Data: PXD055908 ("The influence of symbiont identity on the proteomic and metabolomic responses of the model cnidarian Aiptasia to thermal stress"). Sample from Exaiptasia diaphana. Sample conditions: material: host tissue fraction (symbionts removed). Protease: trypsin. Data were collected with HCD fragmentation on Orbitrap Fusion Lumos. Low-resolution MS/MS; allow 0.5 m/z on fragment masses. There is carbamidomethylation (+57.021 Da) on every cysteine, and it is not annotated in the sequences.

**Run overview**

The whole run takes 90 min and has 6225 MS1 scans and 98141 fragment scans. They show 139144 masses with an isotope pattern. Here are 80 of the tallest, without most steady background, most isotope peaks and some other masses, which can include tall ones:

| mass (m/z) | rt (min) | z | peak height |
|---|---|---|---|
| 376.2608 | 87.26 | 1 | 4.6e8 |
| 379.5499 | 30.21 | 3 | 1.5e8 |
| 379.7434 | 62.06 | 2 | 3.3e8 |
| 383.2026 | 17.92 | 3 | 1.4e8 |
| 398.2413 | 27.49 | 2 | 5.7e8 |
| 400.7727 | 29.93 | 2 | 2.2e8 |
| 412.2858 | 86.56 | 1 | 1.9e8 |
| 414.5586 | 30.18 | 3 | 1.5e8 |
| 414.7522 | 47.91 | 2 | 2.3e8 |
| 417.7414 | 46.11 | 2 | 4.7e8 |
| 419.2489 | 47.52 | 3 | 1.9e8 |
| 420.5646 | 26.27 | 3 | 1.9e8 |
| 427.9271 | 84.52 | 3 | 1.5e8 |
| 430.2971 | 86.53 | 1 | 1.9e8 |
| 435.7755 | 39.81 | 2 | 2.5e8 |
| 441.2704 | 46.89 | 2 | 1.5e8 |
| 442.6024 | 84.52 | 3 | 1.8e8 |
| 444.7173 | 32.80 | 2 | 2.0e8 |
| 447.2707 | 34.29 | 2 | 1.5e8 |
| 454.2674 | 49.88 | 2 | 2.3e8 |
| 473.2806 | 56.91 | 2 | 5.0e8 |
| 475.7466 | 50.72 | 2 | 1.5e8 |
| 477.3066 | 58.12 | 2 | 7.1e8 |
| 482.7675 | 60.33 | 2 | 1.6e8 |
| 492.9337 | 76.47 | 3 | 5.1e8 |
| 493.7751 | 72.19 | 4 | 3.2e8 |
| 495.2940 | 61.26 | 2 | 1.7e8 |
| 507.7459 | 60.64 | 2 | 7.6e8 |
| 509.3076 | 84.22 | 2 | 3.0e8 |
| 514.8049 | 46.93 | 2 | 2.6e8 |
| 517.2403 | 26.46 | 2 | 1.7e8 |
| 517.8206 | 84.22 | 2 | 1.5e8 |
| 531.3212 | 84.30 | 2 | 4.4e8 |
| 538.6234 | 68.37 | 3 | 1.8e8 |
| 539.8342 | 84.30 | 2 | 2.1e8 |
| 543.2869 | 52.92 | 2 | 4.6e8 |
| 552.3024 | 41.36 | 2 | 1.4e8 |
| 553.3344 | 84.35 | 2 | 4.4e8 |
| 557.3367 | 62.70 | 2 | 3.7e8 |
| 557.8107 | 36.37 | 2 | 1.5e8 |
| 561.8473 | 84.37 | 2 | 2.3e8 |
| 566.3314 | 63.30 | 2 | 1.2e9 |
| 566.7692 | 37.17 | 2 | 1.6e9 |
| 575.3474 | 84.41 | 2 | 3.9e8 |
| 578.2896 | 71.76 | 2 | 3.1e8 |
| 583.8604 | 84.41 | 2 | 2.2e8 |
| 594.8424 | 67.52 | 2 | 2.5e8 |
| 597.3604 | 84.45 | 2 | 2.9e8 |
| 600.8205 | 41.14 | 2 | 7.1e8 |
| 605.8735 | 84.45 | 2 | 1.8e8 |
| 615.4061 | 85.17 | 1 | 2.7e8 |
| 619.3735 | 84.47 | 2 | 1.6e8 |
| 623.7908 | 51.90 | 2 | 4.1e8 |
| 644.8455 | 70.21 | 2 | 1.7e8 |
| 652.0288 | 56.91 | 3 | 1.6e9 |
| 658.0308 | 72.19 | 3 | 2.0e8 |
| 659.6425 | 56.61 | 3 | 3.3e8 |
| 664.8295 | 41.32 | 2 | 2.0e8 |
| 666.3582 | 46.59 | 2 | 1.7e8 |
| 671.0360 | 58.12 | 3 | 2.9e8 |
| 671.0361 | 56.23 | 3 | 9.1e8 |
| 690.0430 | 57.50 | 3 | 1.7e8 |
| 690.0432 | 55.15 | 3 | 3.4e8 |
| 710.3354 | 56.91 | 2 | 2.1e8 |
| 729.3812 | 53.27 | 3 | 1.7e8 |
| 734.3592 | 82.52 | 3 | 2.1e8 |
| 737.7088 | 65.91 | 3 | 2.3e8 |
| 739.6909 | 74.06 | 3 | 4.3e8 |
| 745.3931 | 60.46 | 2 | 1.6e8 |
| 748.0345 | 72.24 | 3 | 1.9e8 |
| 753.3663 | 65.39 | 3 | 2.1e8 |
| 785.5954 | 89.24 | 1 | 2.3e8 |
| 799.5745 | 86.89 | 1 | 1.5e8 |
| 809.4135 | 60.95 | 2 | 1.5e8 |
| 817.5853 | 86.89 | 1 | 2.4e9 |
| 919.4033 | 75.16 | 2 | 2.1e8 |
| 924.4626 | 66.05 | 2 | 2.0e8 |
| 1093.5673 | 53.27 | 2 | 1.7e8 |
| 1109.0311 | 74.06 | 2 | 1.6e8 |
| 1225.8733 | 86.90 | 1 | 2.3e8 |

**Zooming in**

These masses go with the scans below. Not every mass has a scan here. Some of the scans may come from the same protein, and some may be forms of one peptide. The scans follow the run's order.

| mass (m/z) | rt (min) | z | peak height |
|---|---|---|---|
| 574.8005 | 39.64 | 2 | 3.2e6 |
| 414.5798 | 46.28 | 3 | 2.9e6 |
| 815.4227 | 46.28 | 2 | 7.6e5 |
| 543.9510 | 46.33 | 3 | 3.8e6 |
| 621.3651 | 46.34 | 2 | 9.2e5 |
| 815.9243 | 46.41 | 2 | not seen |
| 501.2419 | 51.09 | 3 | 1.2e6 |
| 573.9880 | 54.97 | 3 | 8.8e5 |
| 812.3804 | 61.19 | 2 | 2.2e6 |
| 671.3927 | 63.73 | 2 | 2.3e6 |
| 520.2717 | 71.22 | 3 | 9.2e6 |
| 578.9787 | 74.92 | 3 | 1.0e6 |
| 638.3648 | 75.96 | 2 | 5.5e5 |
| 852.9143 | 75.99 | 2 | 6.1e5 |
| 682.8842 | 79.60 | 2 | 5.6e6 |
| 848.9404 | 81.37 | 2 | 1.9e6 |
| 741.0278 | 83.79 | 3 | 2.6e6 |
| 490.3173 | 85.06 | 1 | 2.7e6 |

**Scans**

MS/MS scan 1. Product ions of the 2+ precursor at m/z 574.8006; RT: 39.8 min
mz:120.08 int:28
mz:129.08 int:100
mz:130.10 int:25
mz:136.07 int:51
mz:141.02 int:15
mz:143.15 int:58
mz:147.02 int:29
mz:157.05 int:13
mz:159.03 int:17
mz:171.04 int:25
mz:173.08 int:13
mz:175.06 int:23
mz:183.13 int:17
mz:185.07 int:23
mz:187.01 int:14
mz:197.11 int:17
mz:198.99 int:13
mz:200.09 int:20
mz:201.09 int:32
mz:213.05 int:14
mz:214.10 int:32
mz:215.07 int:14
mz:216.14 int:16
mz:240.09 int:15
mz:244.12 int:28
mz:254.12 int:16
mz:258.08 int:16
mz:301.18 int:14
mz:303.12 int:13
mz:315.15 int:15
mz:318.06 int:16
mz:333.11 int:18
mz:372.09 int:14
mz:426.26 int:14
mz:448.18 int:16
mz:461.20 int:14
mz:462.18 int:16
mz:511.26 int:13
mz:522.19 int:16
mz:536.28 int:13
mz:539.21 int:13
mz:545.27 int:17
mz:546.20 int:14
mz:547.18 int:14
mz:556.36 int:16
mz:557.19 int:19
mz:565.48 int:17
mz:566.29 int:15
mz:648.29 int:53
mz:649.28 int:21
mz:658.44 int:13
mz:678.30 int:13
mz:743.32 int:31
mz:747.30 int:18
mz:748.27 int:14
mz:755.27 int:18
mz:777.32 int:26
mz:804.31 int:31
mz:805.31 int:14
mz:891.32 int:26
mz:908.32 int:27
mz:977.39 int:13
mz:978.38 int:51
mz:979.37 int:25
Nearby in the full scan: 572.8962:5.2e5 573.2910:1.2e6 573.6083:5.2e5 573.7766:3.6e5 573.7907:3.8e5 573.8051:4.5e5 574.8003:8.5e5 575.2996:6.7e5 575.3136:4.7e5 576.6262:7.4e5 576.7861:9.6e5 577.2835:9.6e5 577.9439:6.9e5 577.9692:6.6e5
Ions assigned: 175.06 = y1; 333.11 = y3; 448.18 = y4; 648.29 = y6; 747.30 = y7; 804.31 = y8; 891.32 = y9; 978.38 = y10; 171.04 = b2; 258.08 = b3; 157.05 = y1-18; 240.09 = b3-18; 143.15 = a2; 649.28 = y6 isotope; 805.31 = y8 isotope; 979.37 = y10 isotope
Top candidate: GISSGVSLDSAR (secure)
From: 26S proteasome non-ATPase regulatory subunit 2 (A0A913XVU8)

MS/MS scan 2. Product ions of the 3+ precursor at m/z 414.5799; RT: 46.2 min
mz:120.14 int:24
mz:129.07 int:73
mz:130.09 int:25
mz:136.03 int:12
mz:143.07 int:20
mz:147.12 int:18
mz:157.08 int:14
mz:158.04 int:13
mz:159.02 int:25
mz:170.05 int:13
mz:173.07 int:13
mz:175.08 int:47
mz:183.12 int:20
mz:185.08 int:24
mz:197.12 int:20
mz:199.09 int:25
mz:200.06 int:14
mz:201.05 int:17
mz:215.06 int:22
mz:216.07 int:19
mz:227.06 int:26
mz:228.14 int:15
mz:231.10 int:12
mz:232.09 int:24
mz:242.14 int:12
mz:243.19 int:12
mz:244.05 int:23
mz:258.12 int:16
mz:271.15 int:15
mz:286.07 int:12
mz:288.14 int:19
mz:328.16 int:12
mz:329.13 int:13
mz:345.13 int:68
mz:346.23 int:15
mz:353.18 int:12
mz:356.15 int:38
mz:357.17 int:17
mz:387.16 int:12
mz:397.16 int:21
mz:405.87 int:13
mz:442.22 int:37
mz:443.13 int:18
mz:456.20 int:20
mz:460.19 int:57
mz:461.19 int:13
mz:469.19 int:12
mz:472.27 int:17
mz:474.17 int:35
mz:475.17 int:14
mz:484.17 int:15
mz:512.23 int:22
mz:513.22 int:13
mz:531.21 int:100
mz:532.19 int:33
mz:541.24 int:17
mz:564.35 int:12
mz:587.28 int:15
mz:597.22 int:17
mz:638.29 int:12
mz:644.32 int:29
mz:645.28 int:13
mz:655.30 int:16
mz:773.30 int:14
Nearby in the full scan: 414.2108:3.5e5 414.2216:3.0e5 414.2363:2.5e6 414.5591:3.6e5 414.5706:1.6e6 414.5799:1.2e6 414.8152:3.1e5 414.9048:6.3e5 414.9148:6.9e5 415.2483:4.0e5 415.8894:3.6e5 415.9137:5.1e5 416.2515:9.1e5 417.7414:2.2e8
Ions assigned: 175.08 = y1; 232.09 = y2; 345.13 = y3; 474.17 = y4; 587.28 = y5; 329.13 = b3; 442.22 = b4; 541.24 = b5; 271.15 = b5^2; 655.30 = b6; 157.08 = y1-18; 215.06 = y2-17; 456.20 = y4-18; 328.16 = b6^2 or y3-17; 475.17 = y4 isotope
Top candidate: KAEIVNLEIGR (secure)
From: BRO1 domain-containing protein (A0A913YFW3)

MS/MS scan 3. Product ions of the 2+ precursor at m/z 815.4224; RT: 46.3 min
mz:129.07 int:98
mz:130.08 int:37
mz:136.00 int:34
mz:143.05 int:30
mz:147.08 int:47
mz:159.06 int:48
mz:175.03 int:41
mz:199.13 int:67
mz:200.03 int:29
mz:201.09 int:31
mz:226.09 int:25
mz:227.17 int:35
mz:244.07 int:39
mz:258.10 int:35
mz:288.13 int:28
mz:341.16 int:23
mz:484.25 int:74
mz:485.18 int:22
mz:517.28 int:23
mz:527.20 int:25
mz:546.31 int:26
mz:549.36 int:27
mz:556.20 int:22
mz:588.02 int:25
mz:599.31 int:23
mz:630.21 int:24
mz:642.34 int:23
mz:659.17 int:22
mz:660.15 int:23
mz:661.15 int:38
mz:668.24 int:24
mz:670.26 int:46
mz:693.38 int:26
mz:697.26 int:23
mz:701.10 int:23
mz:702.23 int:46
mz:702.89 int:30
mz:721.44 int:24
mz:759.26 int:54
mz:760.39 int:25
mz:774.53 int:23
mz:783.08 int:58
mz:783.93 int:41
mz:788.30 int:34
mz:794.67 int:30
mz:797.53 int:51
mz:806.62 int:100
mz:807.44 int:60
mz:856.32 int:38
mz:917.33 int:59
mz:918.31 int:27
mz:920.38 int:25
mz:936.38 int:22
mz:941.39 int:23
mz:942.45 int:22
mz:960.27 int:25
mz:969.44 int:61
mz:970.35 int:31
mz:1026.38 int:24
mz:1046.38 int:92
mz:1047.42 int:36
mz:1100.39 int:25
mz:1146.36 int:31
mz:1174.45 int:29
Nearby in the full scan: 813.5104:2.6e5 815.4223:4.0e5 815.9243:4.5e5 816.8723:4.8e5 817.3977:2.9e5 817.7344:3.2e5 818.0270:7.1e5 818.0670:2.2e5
Ions assigned: 175.03 = y1; 288.13 = y2; 546.31 = y4; 659.17 = y5; 788.30 = y6; 917.33 = y7; 1046.38 = y8; 1174.45 = y9; 588.02 = y9^2; 702.23 = y11^2; 227.17 = b2; 341.16 = b3; 642.34 = y5-17; 693.38 = y11-18^2; 199.13 = a2; 556.20 = a5; 806.62 = prec-18^2; 918.31 = y7 isotope; 1047.42 = y8 isotope
Top candidate: IINDKEEEIEELR (secure)
From: Uncharacterized protein (A0A913XP83)

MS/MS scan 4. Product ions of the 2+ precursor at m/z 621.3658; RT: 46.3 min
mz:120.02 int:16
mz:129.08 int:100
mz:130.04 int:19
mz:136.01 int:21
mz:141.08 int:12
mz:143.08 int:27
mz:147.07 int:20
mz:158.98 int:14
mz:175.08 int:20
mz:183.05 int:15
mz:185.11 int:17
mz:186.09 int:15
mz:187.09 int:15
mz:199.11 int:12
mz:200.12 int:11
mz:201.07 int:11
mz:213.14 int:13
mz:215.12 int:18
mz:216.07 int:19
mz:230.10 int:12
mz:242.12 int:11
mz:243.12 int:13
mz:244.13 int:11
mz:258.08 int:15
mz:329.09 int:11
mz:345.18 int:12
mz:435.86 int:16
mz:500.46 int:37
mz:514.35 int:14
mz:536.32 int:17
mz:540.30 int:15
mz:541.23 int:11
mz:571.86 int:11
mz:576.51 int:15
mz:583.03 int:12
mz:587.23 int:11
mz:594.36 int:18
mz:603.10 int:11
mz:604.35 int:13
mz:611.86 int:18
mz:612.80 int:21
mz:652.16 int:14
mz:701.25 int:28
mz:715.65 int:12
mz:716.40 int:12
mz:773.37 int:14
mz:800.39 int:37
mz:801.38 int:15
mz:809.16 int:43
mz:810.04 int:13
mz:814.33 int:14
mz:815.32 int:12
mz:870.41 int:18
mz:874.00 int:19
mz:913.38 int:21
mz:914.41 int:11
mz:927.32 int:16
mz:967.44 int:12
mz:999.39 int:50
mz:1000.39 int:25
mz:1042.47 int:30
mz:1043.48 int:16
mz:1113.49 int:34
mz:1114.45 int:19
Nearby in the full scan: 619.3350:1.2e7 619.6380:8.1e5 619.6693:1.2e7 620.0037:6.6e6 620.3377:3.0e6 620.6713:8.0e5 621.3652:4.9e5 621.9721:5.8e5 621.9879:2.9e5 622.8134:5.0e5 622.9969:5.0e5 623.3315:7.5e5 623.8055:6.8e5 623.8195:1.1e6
Same neutral mass as scan 2, at another charge and at about the same time. Shared peaks include that scan's b3, y1, y3 and y5.
Ions assigned: 175.08 = y1; 345.18 = y3; 587.23 = y5; 701.25 = y6; 800.39 = y7; 913.38 = y8; 1042.47 = y9; 1113.49 = y10; 329.09 = b3; 183.05 = b2-17; 801.38 = y7 isotope; 914.41 = y8 isotope; 1043.48 = y9 isotope; 1114.45 = y10 isotope
Top candidate: KAEIVNLEIGR (secure)
From: BRO1 domain-containing protein (A0A913YFW3)

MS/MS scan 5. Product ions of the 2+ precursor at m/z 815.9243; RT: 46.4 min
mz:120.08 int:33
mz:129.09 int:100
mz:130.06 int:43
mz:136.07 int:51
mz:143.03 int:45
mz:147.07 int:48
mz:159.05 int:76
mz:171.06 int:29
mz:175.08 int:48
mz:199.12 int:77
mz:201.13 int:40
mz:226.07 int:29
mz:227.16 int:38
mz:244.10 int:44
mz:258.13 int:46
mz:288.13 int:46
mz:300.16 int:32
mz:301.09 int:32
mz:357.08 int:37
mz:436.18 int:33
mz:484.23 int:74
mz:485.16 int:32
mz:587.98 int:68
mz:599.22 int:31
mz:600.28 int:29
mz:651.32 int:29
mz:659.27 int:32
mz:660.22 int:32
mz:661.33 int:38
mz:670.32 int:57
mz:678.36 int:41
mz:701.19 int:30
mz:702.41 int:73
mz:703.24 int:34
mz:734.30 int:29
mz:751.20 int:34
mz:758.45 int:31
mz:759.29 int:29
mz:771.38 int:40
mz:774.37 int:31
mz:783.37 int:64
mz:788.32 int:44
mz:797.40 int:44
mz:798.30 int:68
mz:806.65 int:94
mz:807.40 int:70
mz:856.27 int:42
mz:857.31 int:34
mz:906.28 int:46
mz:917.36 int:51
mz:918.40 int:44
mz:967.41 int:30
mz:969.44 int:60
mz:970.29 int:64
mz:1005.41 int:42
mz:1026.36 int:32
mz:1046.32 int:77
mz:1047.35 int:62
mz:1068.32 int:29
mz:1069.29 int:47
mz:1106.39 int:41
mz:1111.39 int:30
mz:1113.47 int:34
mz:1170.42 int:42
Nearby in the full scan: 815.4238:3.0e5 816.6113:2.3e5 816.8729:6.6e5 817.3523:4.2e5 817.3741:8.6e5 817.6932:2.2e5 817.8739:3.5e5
Ions assigned: 175.08 = y1; 288.13 = y2; 659.27 = y5; 788.32 = y6; 917.36 = y7; 1046.32 = y8; 587.98 = y9^2; 702.41 = y11^2; 227.16 = b2; 199.12 = a2; 806.65 = prec-18^2; 1047.35 = y8 isotope
Top candidate: IINDKEEEIEELR isolated at M+1 (secure)
From: Uncharacterized protein (A0A913XP83)

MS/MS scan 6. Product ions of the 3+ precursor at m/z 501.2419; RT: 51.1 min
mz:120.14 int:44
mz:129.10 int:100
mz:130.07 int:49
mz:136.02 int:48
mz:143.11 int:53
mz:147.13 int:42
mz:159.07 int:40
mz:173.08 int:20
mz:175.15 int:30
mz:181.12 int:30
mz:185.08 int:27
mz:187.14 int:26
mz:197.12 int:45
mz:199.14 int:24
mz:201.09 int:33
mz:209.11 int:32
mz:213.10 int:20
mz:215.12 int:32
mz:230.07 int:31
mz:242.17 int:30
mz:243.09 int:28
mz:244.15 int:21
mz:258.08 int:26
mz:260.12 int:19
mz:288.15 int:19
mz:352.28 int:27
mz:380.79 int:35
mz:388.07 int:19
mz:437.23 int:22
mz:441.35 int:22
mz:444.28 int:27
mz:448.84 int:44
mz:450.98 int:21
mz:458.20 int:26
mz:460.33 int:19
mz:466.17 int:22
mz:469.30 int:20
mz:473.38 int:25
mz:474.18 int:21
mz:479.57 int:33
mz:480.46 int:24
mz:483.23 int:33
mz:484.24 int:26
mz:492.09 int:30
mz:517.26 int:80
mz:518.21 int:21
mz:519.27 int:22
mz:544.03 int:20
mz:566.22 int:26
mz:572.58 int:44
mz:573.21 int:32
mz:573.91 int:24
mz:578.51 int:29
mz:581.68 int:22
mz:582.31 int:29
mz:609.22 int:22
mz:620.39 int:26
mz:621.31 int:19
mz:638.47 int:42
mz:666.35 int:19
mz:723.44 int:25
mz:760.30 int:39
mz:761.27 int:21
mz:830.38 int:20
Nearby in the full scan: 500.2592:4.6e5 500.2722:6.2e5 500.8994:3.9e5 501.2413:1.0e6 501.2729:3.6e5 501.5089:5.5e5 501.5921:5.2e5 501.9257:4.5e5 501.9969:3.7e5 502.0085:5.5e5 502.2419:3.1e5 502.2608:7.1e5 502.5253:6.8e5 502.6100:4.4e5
Ions assigned: 175.15 = y1; 437.23 = y3; 566.22 = y4; 352.28 = y5^2; 760.30 = y6; 380.79 = y6^2; 517.26 = y8^2; 581.68 = y9^2; 638.47 = y10^2; 469.30 = b4; 209.11 = b2-18; 199.14 = a2; 136.02 = imm. Y; 159.07 = imm. W; 761.27 = y6 isotope
Top candidate: EPLESWGHEYVR (secure)
From: 26S proteasome non-ATPase regulatory subunit 2 (A0A913XVU8)

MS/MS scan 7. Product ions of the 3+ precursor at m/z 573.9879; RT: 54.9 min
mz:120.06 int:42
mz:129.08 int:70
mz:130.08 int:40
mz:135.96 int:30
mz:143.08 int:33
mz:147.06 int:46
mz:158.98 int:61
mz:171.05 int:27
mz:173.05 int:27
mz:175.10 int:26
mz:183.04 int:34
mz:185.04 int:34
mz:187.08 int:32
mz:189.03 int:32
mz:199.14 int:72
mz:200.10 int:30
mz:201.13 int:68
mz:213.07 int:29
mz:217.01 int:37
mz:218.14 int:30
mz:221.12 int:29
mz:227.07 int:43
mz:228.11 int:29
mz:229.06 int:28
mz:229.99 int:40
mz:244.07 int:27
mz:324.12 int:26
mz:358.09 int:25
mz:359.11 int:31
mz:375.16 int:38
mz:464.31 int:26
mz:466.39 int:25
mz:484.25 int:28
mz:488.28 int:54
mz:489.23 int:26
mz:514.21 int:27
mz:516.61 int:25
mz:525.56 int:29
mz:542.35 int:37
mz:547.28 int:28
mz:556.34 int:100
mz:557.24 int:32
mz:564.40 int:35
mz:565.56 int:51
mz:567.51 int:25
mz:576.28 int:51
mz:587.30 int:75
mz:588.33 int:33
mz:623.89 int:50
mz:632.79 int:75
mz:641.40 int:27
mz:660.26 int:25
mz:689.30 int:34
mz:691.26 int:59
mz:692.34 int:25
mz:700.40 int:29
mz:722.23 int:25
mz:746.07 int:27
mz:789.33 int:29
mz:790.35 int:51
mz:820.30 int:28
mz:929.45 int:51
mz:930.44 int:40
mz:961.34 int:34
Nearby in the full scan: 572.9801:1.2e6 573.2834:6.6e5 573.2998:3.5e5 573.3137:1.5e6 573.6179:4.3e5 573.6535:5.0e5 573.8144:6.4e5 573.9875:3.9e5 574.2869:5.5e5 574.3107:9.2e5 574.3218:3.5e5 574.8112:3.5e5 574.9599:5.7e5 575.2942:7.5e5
Ions assigned: 147.06 = y1; 175.10 = y3^2; 820.30 = y7; 576.28 = y10^2; 632.79 = y11^2; 689.30 = y12^2; 746.07 = y13^2; 564.40 = b10^2; 129.08 = y1-18; 466.39 = y8-18^2; 324.12 = b3-18; 201.13 = a2; 641.40 = a6
Top candidate: EVILLTTEVEDKTTK isolated at M+1 (secure)
From: Uncharacterized protein (A0A913XP83)

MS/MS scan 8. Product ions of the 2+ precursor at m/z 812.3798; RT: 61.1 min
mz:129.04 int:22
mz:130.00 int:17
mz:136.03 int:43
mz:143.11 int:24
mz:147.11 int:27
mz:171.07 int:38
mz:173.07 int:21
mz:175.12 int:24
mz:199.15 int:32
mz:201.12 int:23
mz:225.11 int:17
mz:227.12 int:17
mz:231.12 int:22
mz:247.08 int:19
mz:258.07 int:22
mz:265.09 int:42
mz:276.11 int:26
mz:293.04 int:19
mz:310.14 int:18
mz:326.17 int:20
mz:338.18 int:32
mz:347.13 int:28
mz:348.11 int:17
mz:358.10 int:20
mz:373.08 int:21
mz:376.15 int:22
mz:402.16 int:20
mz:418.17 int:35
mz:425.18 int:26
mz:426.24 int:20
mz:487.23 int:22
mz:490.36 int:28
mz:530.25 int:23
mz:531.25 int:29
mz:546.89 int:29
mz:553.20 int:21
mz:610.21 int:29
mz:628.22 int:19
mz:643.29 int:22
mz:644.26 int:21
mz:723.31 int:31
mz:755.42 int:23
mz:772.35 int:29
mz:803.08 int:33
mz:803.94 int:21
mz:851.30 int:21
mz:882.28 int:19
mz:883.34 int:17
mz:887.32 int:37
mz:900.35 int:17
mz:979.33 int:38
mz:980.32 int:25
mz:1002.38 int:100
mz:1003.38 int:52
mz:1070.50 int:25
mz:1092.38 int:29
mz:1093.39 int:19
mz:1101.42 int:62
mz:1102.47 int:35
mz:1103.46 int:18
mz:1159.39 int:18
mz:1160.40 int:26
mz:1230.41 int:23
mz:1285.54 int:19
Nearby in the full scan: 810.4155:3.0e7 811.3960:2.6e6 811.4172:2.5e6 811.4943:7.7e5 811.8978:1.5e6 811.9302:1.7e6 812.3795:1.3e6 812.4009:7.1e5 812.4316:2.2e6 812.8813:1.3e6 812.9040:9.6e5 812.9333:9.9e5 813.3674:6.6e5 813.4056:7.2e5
Ions assigned: 175.12 = y1; 402.16 = y3; 530.25 = y4; 643.29 = y5; 772.35 = y6; 887.32 = y7; 1002.38 = y8; 1101.42 = y9; 1230.41 = y10; 293.04 = b2; 376.15 = b3-18; 265.09 = a2; 803.08 = prec-18^2; 136.03 = imm. Y; 1003.38 = y8 isotope; 1102.47 = y9 isotope
Top candidate: EYTEVDDELQNIR (secure)
From: Uncharacterized protein (A0A913XP83)

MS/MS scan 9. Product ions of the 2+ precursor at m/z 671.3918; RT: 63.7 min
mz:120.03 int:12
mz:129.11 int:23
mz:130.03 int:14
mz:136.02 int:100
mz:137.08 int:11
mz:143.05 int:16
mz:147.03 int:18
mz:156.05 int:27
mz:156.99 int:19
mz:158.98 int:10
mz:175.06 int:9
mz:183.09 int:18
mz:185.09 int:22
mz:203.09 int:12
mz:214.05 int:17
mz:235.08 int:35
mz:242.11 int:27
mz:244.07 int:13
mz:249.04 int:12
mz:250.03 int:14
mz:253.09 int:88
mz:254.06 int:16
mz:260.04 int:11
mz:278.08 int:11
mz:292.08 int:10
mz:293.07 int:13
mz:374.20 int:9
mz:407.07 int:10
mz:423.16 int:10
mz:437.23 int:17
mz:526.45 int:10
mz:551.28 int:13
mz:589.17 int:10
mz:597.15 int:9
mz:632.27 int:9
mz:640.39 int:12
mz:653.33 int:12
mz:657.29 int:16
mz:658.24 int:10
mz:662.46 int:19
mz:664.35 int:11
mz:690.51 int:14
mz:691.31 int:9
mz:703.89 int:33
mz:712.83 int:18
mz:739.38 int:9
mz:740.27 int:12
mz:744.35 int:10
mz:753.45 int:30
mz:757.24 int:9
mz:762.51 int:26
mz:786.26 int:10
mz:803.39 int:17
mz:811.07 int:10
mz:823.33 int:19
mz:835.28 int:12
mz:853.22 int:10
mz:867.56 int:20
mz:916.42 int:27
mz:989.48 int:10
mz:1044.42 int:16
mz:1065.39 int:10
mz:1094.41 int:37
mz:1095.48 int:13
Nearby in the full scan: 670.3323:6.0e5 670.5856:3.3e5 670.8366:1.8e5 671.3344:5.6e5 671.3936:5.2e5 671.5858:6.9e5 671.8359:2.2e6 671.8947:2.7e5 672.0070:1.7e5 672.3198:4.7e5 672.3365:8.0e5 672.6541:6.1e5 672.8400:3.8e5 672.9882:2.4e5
Ions assigned: 147.03 = y1; 803.39 = y7; 916.42 = y8; 1044.42 = y9; 185.09 = b2; 653.33 = b6; 129.11 = y1-18; 662.46 = prec-18^2
Top candidate: LAIQLNDTNLVK (probable)
From: 26S proteasome non-ATPase regulatory subunit 2 (A0A913XVU8)

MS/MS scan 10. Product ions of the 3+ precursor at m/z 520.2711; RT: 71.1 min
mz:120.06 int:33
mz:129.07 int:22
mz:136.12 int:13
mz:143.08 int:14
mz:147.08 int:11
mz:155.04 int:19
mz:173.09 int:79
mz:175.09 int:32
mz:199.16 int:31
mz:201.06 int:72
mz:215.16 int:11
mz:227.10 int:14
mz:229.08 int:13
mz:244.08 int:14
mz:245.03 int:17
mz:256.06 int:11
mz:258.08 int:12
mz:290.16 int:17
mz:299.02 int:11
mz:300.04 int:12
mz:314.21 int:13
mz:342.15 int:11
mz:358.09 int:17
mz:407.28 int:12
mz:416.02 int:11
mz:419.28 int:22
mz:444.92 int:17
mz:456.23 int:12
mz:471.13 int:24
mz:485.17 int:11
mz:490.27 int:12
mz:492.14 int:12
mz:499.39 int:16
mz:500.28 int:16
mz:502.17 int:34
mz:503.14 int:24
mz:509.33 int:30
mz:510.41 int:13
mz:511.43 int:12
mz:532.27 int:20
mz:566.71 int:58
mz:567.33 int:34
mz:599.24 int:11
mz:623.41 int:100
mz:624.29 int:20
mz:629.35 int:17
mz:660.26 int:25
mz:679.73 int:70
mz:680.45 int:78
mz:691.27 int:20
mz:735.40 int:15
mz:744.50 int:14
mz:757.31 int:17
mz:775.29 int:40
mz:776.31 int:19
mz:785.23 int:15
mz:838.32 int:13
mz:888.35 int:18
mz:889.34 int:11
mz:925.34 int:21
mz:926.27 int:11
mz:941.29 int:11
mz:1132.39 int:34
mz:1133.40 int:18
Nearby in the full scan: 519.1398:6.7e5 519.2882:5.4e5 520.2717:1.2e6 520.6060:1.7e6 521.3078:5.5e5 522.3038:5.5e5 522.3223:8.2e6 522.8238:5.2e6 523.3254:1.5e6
Ions assigned: 175.09 = y1; 290.16 = y2; 419.28 = y3; 532.27 = y4; 660.26 = y5; 775.29 = y6; 888.35 = y7; 444.92 = y7^2; 509.33 = y8^2; 1132.39 = y9; 566.71 = y9^2; 623.41 = y10^2; 416.02 = y10^3; 679.73 = y11^2; 744.50 = y12^2; 201.06 = b2; 314.21 = b3; 173.09 = a2; 776.31 = y6 isotope; 889.34 = y7 isotope; 1133.40 = y9 isotope
Top candidate: AELLDEIDKLEDR (secure)
From: Uncharacterized protein (A0A913XP83)

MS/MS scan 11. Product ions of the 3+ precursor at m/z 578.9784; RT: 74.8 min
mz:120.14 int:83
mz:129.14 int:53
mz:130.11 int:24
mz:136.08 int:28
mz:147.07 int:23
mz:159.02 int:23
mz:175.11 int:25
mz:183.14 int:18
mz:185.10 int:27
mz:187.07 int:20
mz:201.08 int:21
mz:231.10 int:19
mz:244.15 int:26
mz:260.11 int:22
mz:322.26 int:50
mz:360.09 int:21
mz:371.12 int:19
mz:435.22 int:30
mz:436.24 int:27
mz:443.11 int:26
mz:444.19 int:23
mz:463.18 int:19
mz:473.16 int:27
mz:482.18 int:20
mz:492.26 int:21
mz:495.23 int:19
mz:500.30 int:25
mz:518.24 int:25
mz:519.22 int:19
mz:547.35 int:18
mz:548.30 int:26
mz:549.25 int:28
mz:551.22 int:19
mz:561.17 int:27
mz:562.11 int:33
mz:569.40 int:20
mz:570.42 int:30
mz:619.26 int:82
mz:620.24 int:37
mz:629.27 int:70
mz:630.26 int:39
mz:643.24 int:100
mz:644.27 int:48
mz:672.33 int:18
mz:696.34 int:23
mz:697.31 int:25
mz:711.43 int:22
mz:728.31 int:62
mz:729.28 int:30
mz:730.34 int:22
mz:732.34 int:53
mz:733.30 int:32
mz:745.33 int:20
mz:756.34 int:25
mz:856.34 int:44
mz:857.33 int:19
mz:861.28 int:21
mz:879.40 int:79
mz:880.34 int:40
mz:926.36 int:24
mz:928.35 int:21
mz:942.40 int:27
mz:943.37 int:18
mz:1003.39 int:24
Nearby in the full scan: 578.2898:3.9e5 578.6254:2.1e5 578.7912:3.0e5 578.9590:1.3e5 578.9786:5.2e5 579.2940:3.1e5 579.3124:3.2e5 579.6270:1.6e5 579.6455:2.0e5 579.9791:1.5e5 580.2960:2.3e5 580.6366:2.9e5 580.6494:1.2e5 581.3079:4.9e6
Ions assigned: 147.07 = y1; 260.11 = y2; 518.24 = y4; 619.26 = y5; 732.34 = y6; 879.40 = y7; 371.12 = b3; 629.27 = b5; 728.31 = b6; 856.34 = b7; 1003.39 = b8; 482.18 = b4-18; 500.30 = b4 or y4-18; 120.14 = imm. F; 620.24 = y5 isotope; 729.28 = b6 isotope; 733.30 = y6 isotope; 857.33 = b7 isotope; 880.34 = y7 isotope
Top candidate: KLEEEVQFLTEELK (secure)
From: Uncharacterized protein (A0A913XP83)

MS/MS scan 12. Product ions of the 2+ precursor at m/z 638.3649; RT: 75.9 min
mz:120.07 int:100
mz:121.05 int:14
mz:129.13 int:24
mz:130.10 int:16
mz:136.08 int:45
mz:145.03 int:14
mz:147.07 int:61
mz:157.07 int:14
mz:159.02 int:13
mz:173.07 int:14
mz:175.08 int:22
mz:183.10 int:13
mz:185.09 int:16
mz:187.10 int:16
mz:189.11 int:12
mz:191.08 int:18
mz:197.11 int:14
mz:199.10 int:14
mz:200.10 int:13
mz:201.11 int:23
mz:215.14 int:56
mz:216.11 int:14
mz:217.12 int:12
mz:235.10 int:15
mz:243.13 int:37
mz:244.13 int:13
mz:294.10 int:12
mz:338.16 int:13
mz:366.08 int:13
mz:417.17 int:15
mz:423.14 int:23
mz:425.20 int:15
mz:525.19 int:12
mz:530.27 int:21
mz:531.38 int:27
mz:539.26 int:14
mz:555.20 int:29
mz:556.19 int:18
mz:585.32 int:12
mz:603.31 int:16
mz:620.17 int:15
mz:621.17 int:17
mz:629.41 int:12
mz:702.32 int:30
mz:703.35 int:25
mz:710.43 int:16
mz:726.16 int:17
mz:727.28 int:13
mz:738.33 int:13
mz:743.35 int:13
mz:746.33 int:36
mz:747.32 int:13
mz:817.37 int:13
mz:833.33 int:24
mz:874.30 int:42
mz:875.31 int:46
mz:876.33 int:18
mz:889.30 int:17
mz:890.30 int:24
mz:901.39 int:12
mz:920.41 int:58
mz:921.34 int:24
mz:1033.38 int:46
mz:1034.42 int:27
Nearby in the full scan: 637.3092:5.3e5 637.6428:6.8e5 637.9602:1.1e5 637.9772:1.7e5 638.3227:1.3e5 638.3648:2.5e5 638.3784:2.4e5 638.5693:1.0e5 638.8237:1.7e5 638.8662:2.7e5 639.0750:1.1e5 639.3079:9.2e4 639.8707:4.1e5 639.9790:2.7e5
Ions assigned: 147.07 = y1; 294.10 = y2; 423.14 = y3; 746.33 = y6; 833.33 = y7; 417.17 = y7^2; 920.41 = y8; 1033.38 = y9; 243.13 = b2; 530.27 = b5; 338.16 = b3-18; 425.20 = b4-18; 215.14 = a2; 629.41 = prec-18^2; 120.07 = imm. F; 747.32 = y6 isotope; 921.34 = y8 isotope; 1034.42 = y9 isotope
Top candidate: EIISSPLLEFK (secure)
From: D-serine dehydratase (A0A913WW87)

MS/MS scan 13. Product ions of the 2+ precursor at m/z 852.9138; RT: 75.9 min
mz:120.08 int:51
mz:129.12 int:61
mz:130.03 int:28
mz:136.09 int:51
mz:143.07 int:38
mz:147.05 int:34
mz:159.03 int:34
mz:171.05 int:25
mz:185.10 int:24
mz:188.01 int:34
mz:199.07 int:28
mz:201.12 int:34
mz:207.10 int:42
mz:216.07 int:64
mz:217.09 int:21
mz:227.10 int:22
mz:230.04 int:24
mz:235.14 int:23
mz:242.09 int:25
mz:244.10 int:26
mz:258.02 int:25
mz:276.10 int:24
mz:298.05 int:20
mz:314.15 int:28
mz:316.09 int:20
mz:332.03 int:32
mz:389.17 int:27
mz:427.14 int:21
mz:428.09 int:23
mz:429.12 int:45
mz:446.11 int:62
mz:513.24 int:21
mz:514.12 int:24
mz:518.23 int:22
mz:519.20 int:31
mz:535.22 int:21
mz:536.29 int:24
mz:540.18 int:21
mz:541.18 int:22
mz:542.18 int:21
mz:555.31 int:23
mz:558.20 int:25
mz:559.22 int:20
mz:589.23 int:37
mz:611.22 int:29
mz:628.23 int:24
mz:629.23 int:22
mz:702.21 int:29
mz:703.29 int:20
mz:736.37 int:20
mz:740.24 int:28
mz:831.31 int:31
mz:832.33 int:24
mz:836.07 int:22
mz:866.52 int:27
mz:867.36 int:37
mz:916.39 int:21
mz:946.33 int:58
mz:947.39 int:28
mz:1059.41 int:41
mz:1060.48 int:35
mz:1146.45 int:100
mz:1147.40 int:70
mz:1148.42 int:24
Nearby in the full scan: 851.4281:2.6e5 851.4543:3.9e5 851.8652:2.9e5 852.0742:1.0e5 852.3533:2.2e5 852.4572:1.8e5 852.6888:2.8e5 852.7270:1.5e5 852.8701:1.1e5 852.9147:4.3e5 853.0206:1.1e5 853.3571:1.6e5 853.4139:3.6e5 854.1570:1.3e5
Ions assigned: 147.05 = y1; 276.10 = y2; 389.17 = y3; 518.23 = y4; 589.23 = y5; 702.21 = y6; 831.31 = y7; 946.33 = y8; 1059.41 = y9; 1146.45 = y10; 216.07 = b2; 446.11 = b4; 258.02 = y2-18; 199.07 = b2-17; 428.09 = b4-18; 541.18 = b5-18; 628.23 = b6-18; 188.01 = a2; 947.39 = y8 isotope; 1060.48 = y9 isotope; 1147.40 = y10 isotope
Top candidate: NTDDISIDEIAELEK (secure)
From: Uncharacterized protein (A0A913XP83)

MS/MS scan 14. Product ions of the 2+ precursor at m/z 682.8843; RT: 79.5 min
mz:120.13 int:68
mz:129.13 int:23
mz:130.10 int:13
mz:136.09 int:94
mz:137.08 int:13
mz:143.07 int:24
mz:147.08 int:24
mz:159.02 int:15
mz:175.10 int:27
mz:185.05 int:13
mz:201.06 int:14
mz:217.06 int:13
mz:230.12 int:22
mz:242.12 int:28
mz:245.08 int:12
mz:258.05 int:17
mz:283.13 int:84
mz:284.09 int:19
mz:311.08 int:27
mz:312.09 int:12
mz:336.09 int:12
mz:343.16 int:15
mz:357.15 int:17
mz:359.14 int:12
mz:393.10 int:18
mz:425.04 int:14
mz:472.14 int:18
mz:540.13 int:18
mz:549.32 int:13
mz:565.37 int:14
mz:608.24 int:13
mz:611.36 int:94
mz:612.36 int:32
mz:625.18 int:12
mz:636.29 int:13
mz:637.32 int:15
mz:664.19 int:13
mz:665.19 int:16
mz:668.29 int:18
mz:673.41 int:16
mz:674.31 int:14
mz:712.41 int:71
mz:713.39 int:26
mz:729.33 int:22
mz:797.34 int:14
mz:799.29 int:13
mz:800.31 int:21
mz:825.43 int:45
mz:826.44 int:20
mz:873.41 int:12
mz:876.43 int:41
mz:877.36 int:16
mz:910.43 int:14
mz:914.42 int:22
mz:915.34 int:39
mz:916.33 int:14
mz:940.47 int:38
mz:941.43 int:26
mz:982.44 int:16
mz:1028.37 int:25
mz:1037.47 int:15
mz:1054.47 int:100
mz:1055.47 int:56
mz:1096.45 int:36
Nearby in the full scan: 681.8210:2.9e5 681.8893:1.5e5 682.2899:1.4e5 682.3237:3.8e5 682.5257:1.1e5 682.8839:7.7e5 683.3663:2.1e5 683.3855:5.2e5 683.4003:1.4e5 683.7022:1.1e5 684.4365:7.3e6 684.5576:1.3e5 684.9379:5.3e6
Ions assigned: 175.10 = y1; 611.36 = y5; 712.41 = y6; 825.43 = y7; 940.47 = y8; 1054.47 = y9; 311.08 = b2; 425.04 = b3; 540.13 = b4; 636.29 = b5-17; 283.13 = a2; 136.09 = imm. Y; 612.36 = y5 isotope; 713.39 = y6 isotope; 826.44 = y7 isotope; 941.43 = y8 isotope; 1055.47 = y9 isotope
Top candidate: FYNDLTPILLR (probable)
From: BRO1 domain-containing protein (A0A913YFW3)

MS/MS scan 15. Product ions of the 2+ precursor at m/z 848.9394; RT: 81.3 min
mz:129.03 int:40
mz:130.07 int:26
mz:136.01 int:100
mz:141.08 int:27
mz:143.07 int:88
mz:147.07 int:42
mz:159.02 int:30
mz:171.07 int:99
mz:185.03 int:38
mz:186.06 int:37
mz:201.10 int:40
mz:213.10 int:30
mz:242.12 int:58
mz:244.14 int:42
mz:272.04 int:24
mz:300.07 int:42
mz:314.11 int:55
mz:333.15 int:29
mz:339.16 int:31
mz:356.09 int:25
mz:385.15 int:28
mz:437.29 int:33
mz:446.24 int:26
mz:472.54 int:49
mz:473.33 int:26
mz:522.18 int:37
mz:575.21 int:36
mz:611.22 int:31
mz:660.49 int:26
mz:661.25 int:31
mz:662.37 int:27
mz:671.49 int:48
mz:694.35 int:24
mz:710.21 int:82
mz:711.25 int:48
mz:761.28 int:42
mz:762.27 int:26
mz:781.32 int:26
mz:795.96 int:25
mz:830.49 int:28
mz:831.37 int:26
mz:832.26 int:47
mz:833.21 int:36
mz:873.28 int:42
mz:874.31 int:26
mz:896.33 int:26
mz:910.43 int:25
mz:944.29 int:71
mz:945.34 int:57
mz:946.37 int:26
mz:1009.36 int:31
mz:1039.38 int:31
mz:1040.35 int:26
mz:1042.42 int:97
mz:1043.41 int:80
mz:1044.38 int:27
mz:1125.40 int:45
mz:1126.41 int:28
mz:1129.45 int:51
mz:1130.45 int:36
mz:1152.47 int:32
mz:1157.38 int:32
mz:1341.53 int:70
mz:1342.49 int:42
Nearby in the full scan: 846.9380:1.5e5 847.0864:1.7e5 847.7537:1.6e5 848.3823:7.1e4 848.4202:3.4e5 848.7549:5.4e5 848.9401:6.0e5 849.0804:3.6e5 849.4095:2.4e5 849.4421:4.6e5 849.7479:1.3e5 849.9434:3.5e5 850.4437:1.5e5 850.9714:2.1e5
Ions assigned: 147.07 = y1; 333.15 = y2; 446.24 = y3; 575.21 = y4; 761.28 = y5; 832.26 = y6; 945.34 = y7; 1042.42 = y8; 522.18 = y8^2; 1129.45 = y9; 1341.53 = y11; 671.49 = y11^2; 171.07 = b2; 242.12 = b3; 356.09 = b4; 129.03 = y1-18; 143.07 = a2; 159.02 = imm. W; 762.27 = y5 isotope; 946.37 = y7 isotope; 1043.41 = y8 isotope; 1130.45 = y9 isotope; 1342.49 = y11 isotope
Top candidate: AVANPDSPIAWELWK (secure)
From: Reticulocalbin-3 (A0A913X7A7)

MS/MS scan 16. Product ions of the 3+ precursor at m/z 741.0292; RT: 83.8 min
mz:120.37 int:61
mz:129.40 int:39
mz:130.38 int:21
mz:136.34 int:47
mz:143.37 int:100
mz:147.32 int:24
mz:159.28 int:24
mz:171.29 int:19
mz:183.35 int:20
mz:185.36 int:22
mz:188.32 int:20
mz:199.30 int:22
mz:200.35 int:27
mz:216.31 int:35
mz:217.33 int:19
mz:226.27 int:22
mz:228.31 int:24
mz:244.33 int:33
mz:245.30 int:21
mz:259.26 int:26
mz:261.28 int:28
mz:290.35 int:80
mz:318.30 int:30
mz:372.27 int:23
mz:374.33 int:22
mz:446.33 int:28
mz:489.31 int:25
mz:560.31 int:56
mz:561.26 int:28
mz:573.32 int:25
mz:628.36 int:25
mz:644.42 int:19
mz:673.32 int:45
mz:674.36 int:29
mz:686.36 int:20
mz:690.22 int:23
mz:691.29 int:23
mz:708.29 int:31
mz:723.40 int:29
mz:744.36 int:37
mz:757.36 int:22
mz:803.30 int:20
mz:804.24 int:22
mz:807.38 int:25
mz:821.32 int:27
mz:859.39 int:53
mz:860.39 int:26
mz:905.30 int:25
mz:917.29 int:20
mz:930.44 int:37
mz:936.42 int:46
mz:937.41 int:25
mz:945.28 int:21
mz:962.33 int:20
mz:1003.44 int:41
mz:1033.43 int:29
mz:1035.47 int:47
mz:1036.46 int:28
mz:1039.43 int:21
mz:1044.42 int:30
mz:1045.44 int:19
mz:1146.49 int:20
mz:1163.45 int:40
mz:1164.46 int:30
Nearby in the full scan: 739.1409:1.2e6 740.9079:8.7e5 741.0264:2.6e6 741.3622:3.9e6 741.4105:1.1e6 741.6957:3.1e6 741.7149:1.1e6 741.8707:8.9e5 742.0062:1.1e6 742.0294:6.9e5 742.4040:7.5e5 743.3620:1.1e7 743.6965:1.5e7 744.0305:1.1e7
Ions assigned: 374.33 = y3; 489.31 = y4; 560.31 = y5; 673.32 = y6; 744.36 = y7; 859.39 = y8; 930.44 = y9; 1044.42 = y10; 644.42 = y12^2; 757.36 = y14^2; 1003.44 = y18^2; 708.29 = b6; 821.32 = b7; 690.22 = b6-18; 803.30 = b7-18; 804.24 = b7-17; 860.39 = y8 isotope; 1045.44 = y10 isotope
Top candidate: NTFSEEILNENADAIADLNK (secure)
From: BRO1 domain-containing protein (A0A913YFW3)

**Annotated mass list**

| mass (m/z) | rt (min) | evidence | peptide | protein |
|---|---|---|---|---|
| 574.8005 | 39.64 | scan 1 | GISSGVSLDSAR | 26S proteasome non-ATPase regulatory subunit 2 (A0A913XVU8) |
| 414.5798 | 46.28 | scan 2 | KAEIVNLEIGR | BRO1 domain-containing protein (A0A913YFW3) |
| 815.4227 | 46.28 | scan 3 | IINDKEEEIEELR | Uncharacterized protein (A0A913XP83) |
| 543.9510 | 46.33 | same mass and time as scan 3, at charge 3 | IINDKEEEIEELR | Uncharacterized protein (A0A913XP83) |
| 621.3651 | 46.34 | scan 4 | KAEIVNLEIGR | BRO1 domain-containing protein (A0A913YFW3) |
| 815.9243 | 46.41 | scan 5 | IINDKEEEIEELR isolated at M+1 | Uncharacterized protein (A0A913XP83) |
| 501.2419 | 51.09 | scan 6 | EPLESWGHEYVR | 26S proteasome non-ATPase regulatory subunit 2 (A0A913XVU8) |
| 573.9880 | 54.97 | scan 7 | EVILLTTEVEDKTTK isolated at M+1 | Uncharacterized protein (A0A913XP83) |
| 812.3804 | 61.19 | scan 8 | EYTEVDDELQNIR | Uncharacterized protein (A0A913XP83) |
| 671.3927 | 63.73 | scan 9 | LAIQLNDTNLVK | 26S proteasome non-ATPase regulatory subunit 2 (A0A913XVU8) |
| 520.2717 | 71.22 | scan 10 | AELLDEIDKLEDR | Uncharacterized protein (A0A913XP83) |
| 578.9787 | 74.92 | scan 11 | KLEEEVQFLTEELK | Uncharacterized protein (A0A913XP83) |
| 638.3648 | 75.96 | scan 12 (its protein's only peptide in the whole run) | EIISSPLLEFK | D-serine dehydratase (A0A913WW87) (rests on one peptide) |
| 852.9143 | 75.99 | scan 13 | NTDDISIDEIAELEK | Uncharacterized protein (A0A913XP83) |
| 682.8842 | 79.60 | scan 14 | FYNDLTPILLR | BRO1 domain-containing protein (A0A913YFW3) |
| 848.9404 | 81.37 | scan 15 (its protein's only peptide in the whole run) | AVANPDSPIAWELWK | Reticulocalbin-3 (A0A913X7A7) (rests on one peptide) |
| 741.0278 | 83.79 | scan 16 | NTFSEEILNENADAIADLNK | BRO1 domain-containing protein (A0A913YFW3) |
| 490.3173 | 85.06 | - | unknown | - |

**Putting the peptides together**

- Scans 1, 6 and 9: 3 peptides of 26S proteasome non-ATPase regulatory subunit 2 (A0A913XVU8). These scans cover residues 136-147, 254-265 and 347-358 of its 903 residues.
- Scans 2, 4, 14 and 16: 3 peptides of BRO1 domain-containing protein (A0A913YFW3). These scans cover residues 27-46, 301-311 and 539-549 of its 696 residues.
- Scans 3, 5, 7, 8, 10, 11 and 13: 6 peptides of Uncharacterized protein (A0A913XP83). These scans cover residues 339-351, 665-693, 760-772, 818-830 and 966-980 of its 1460 residues.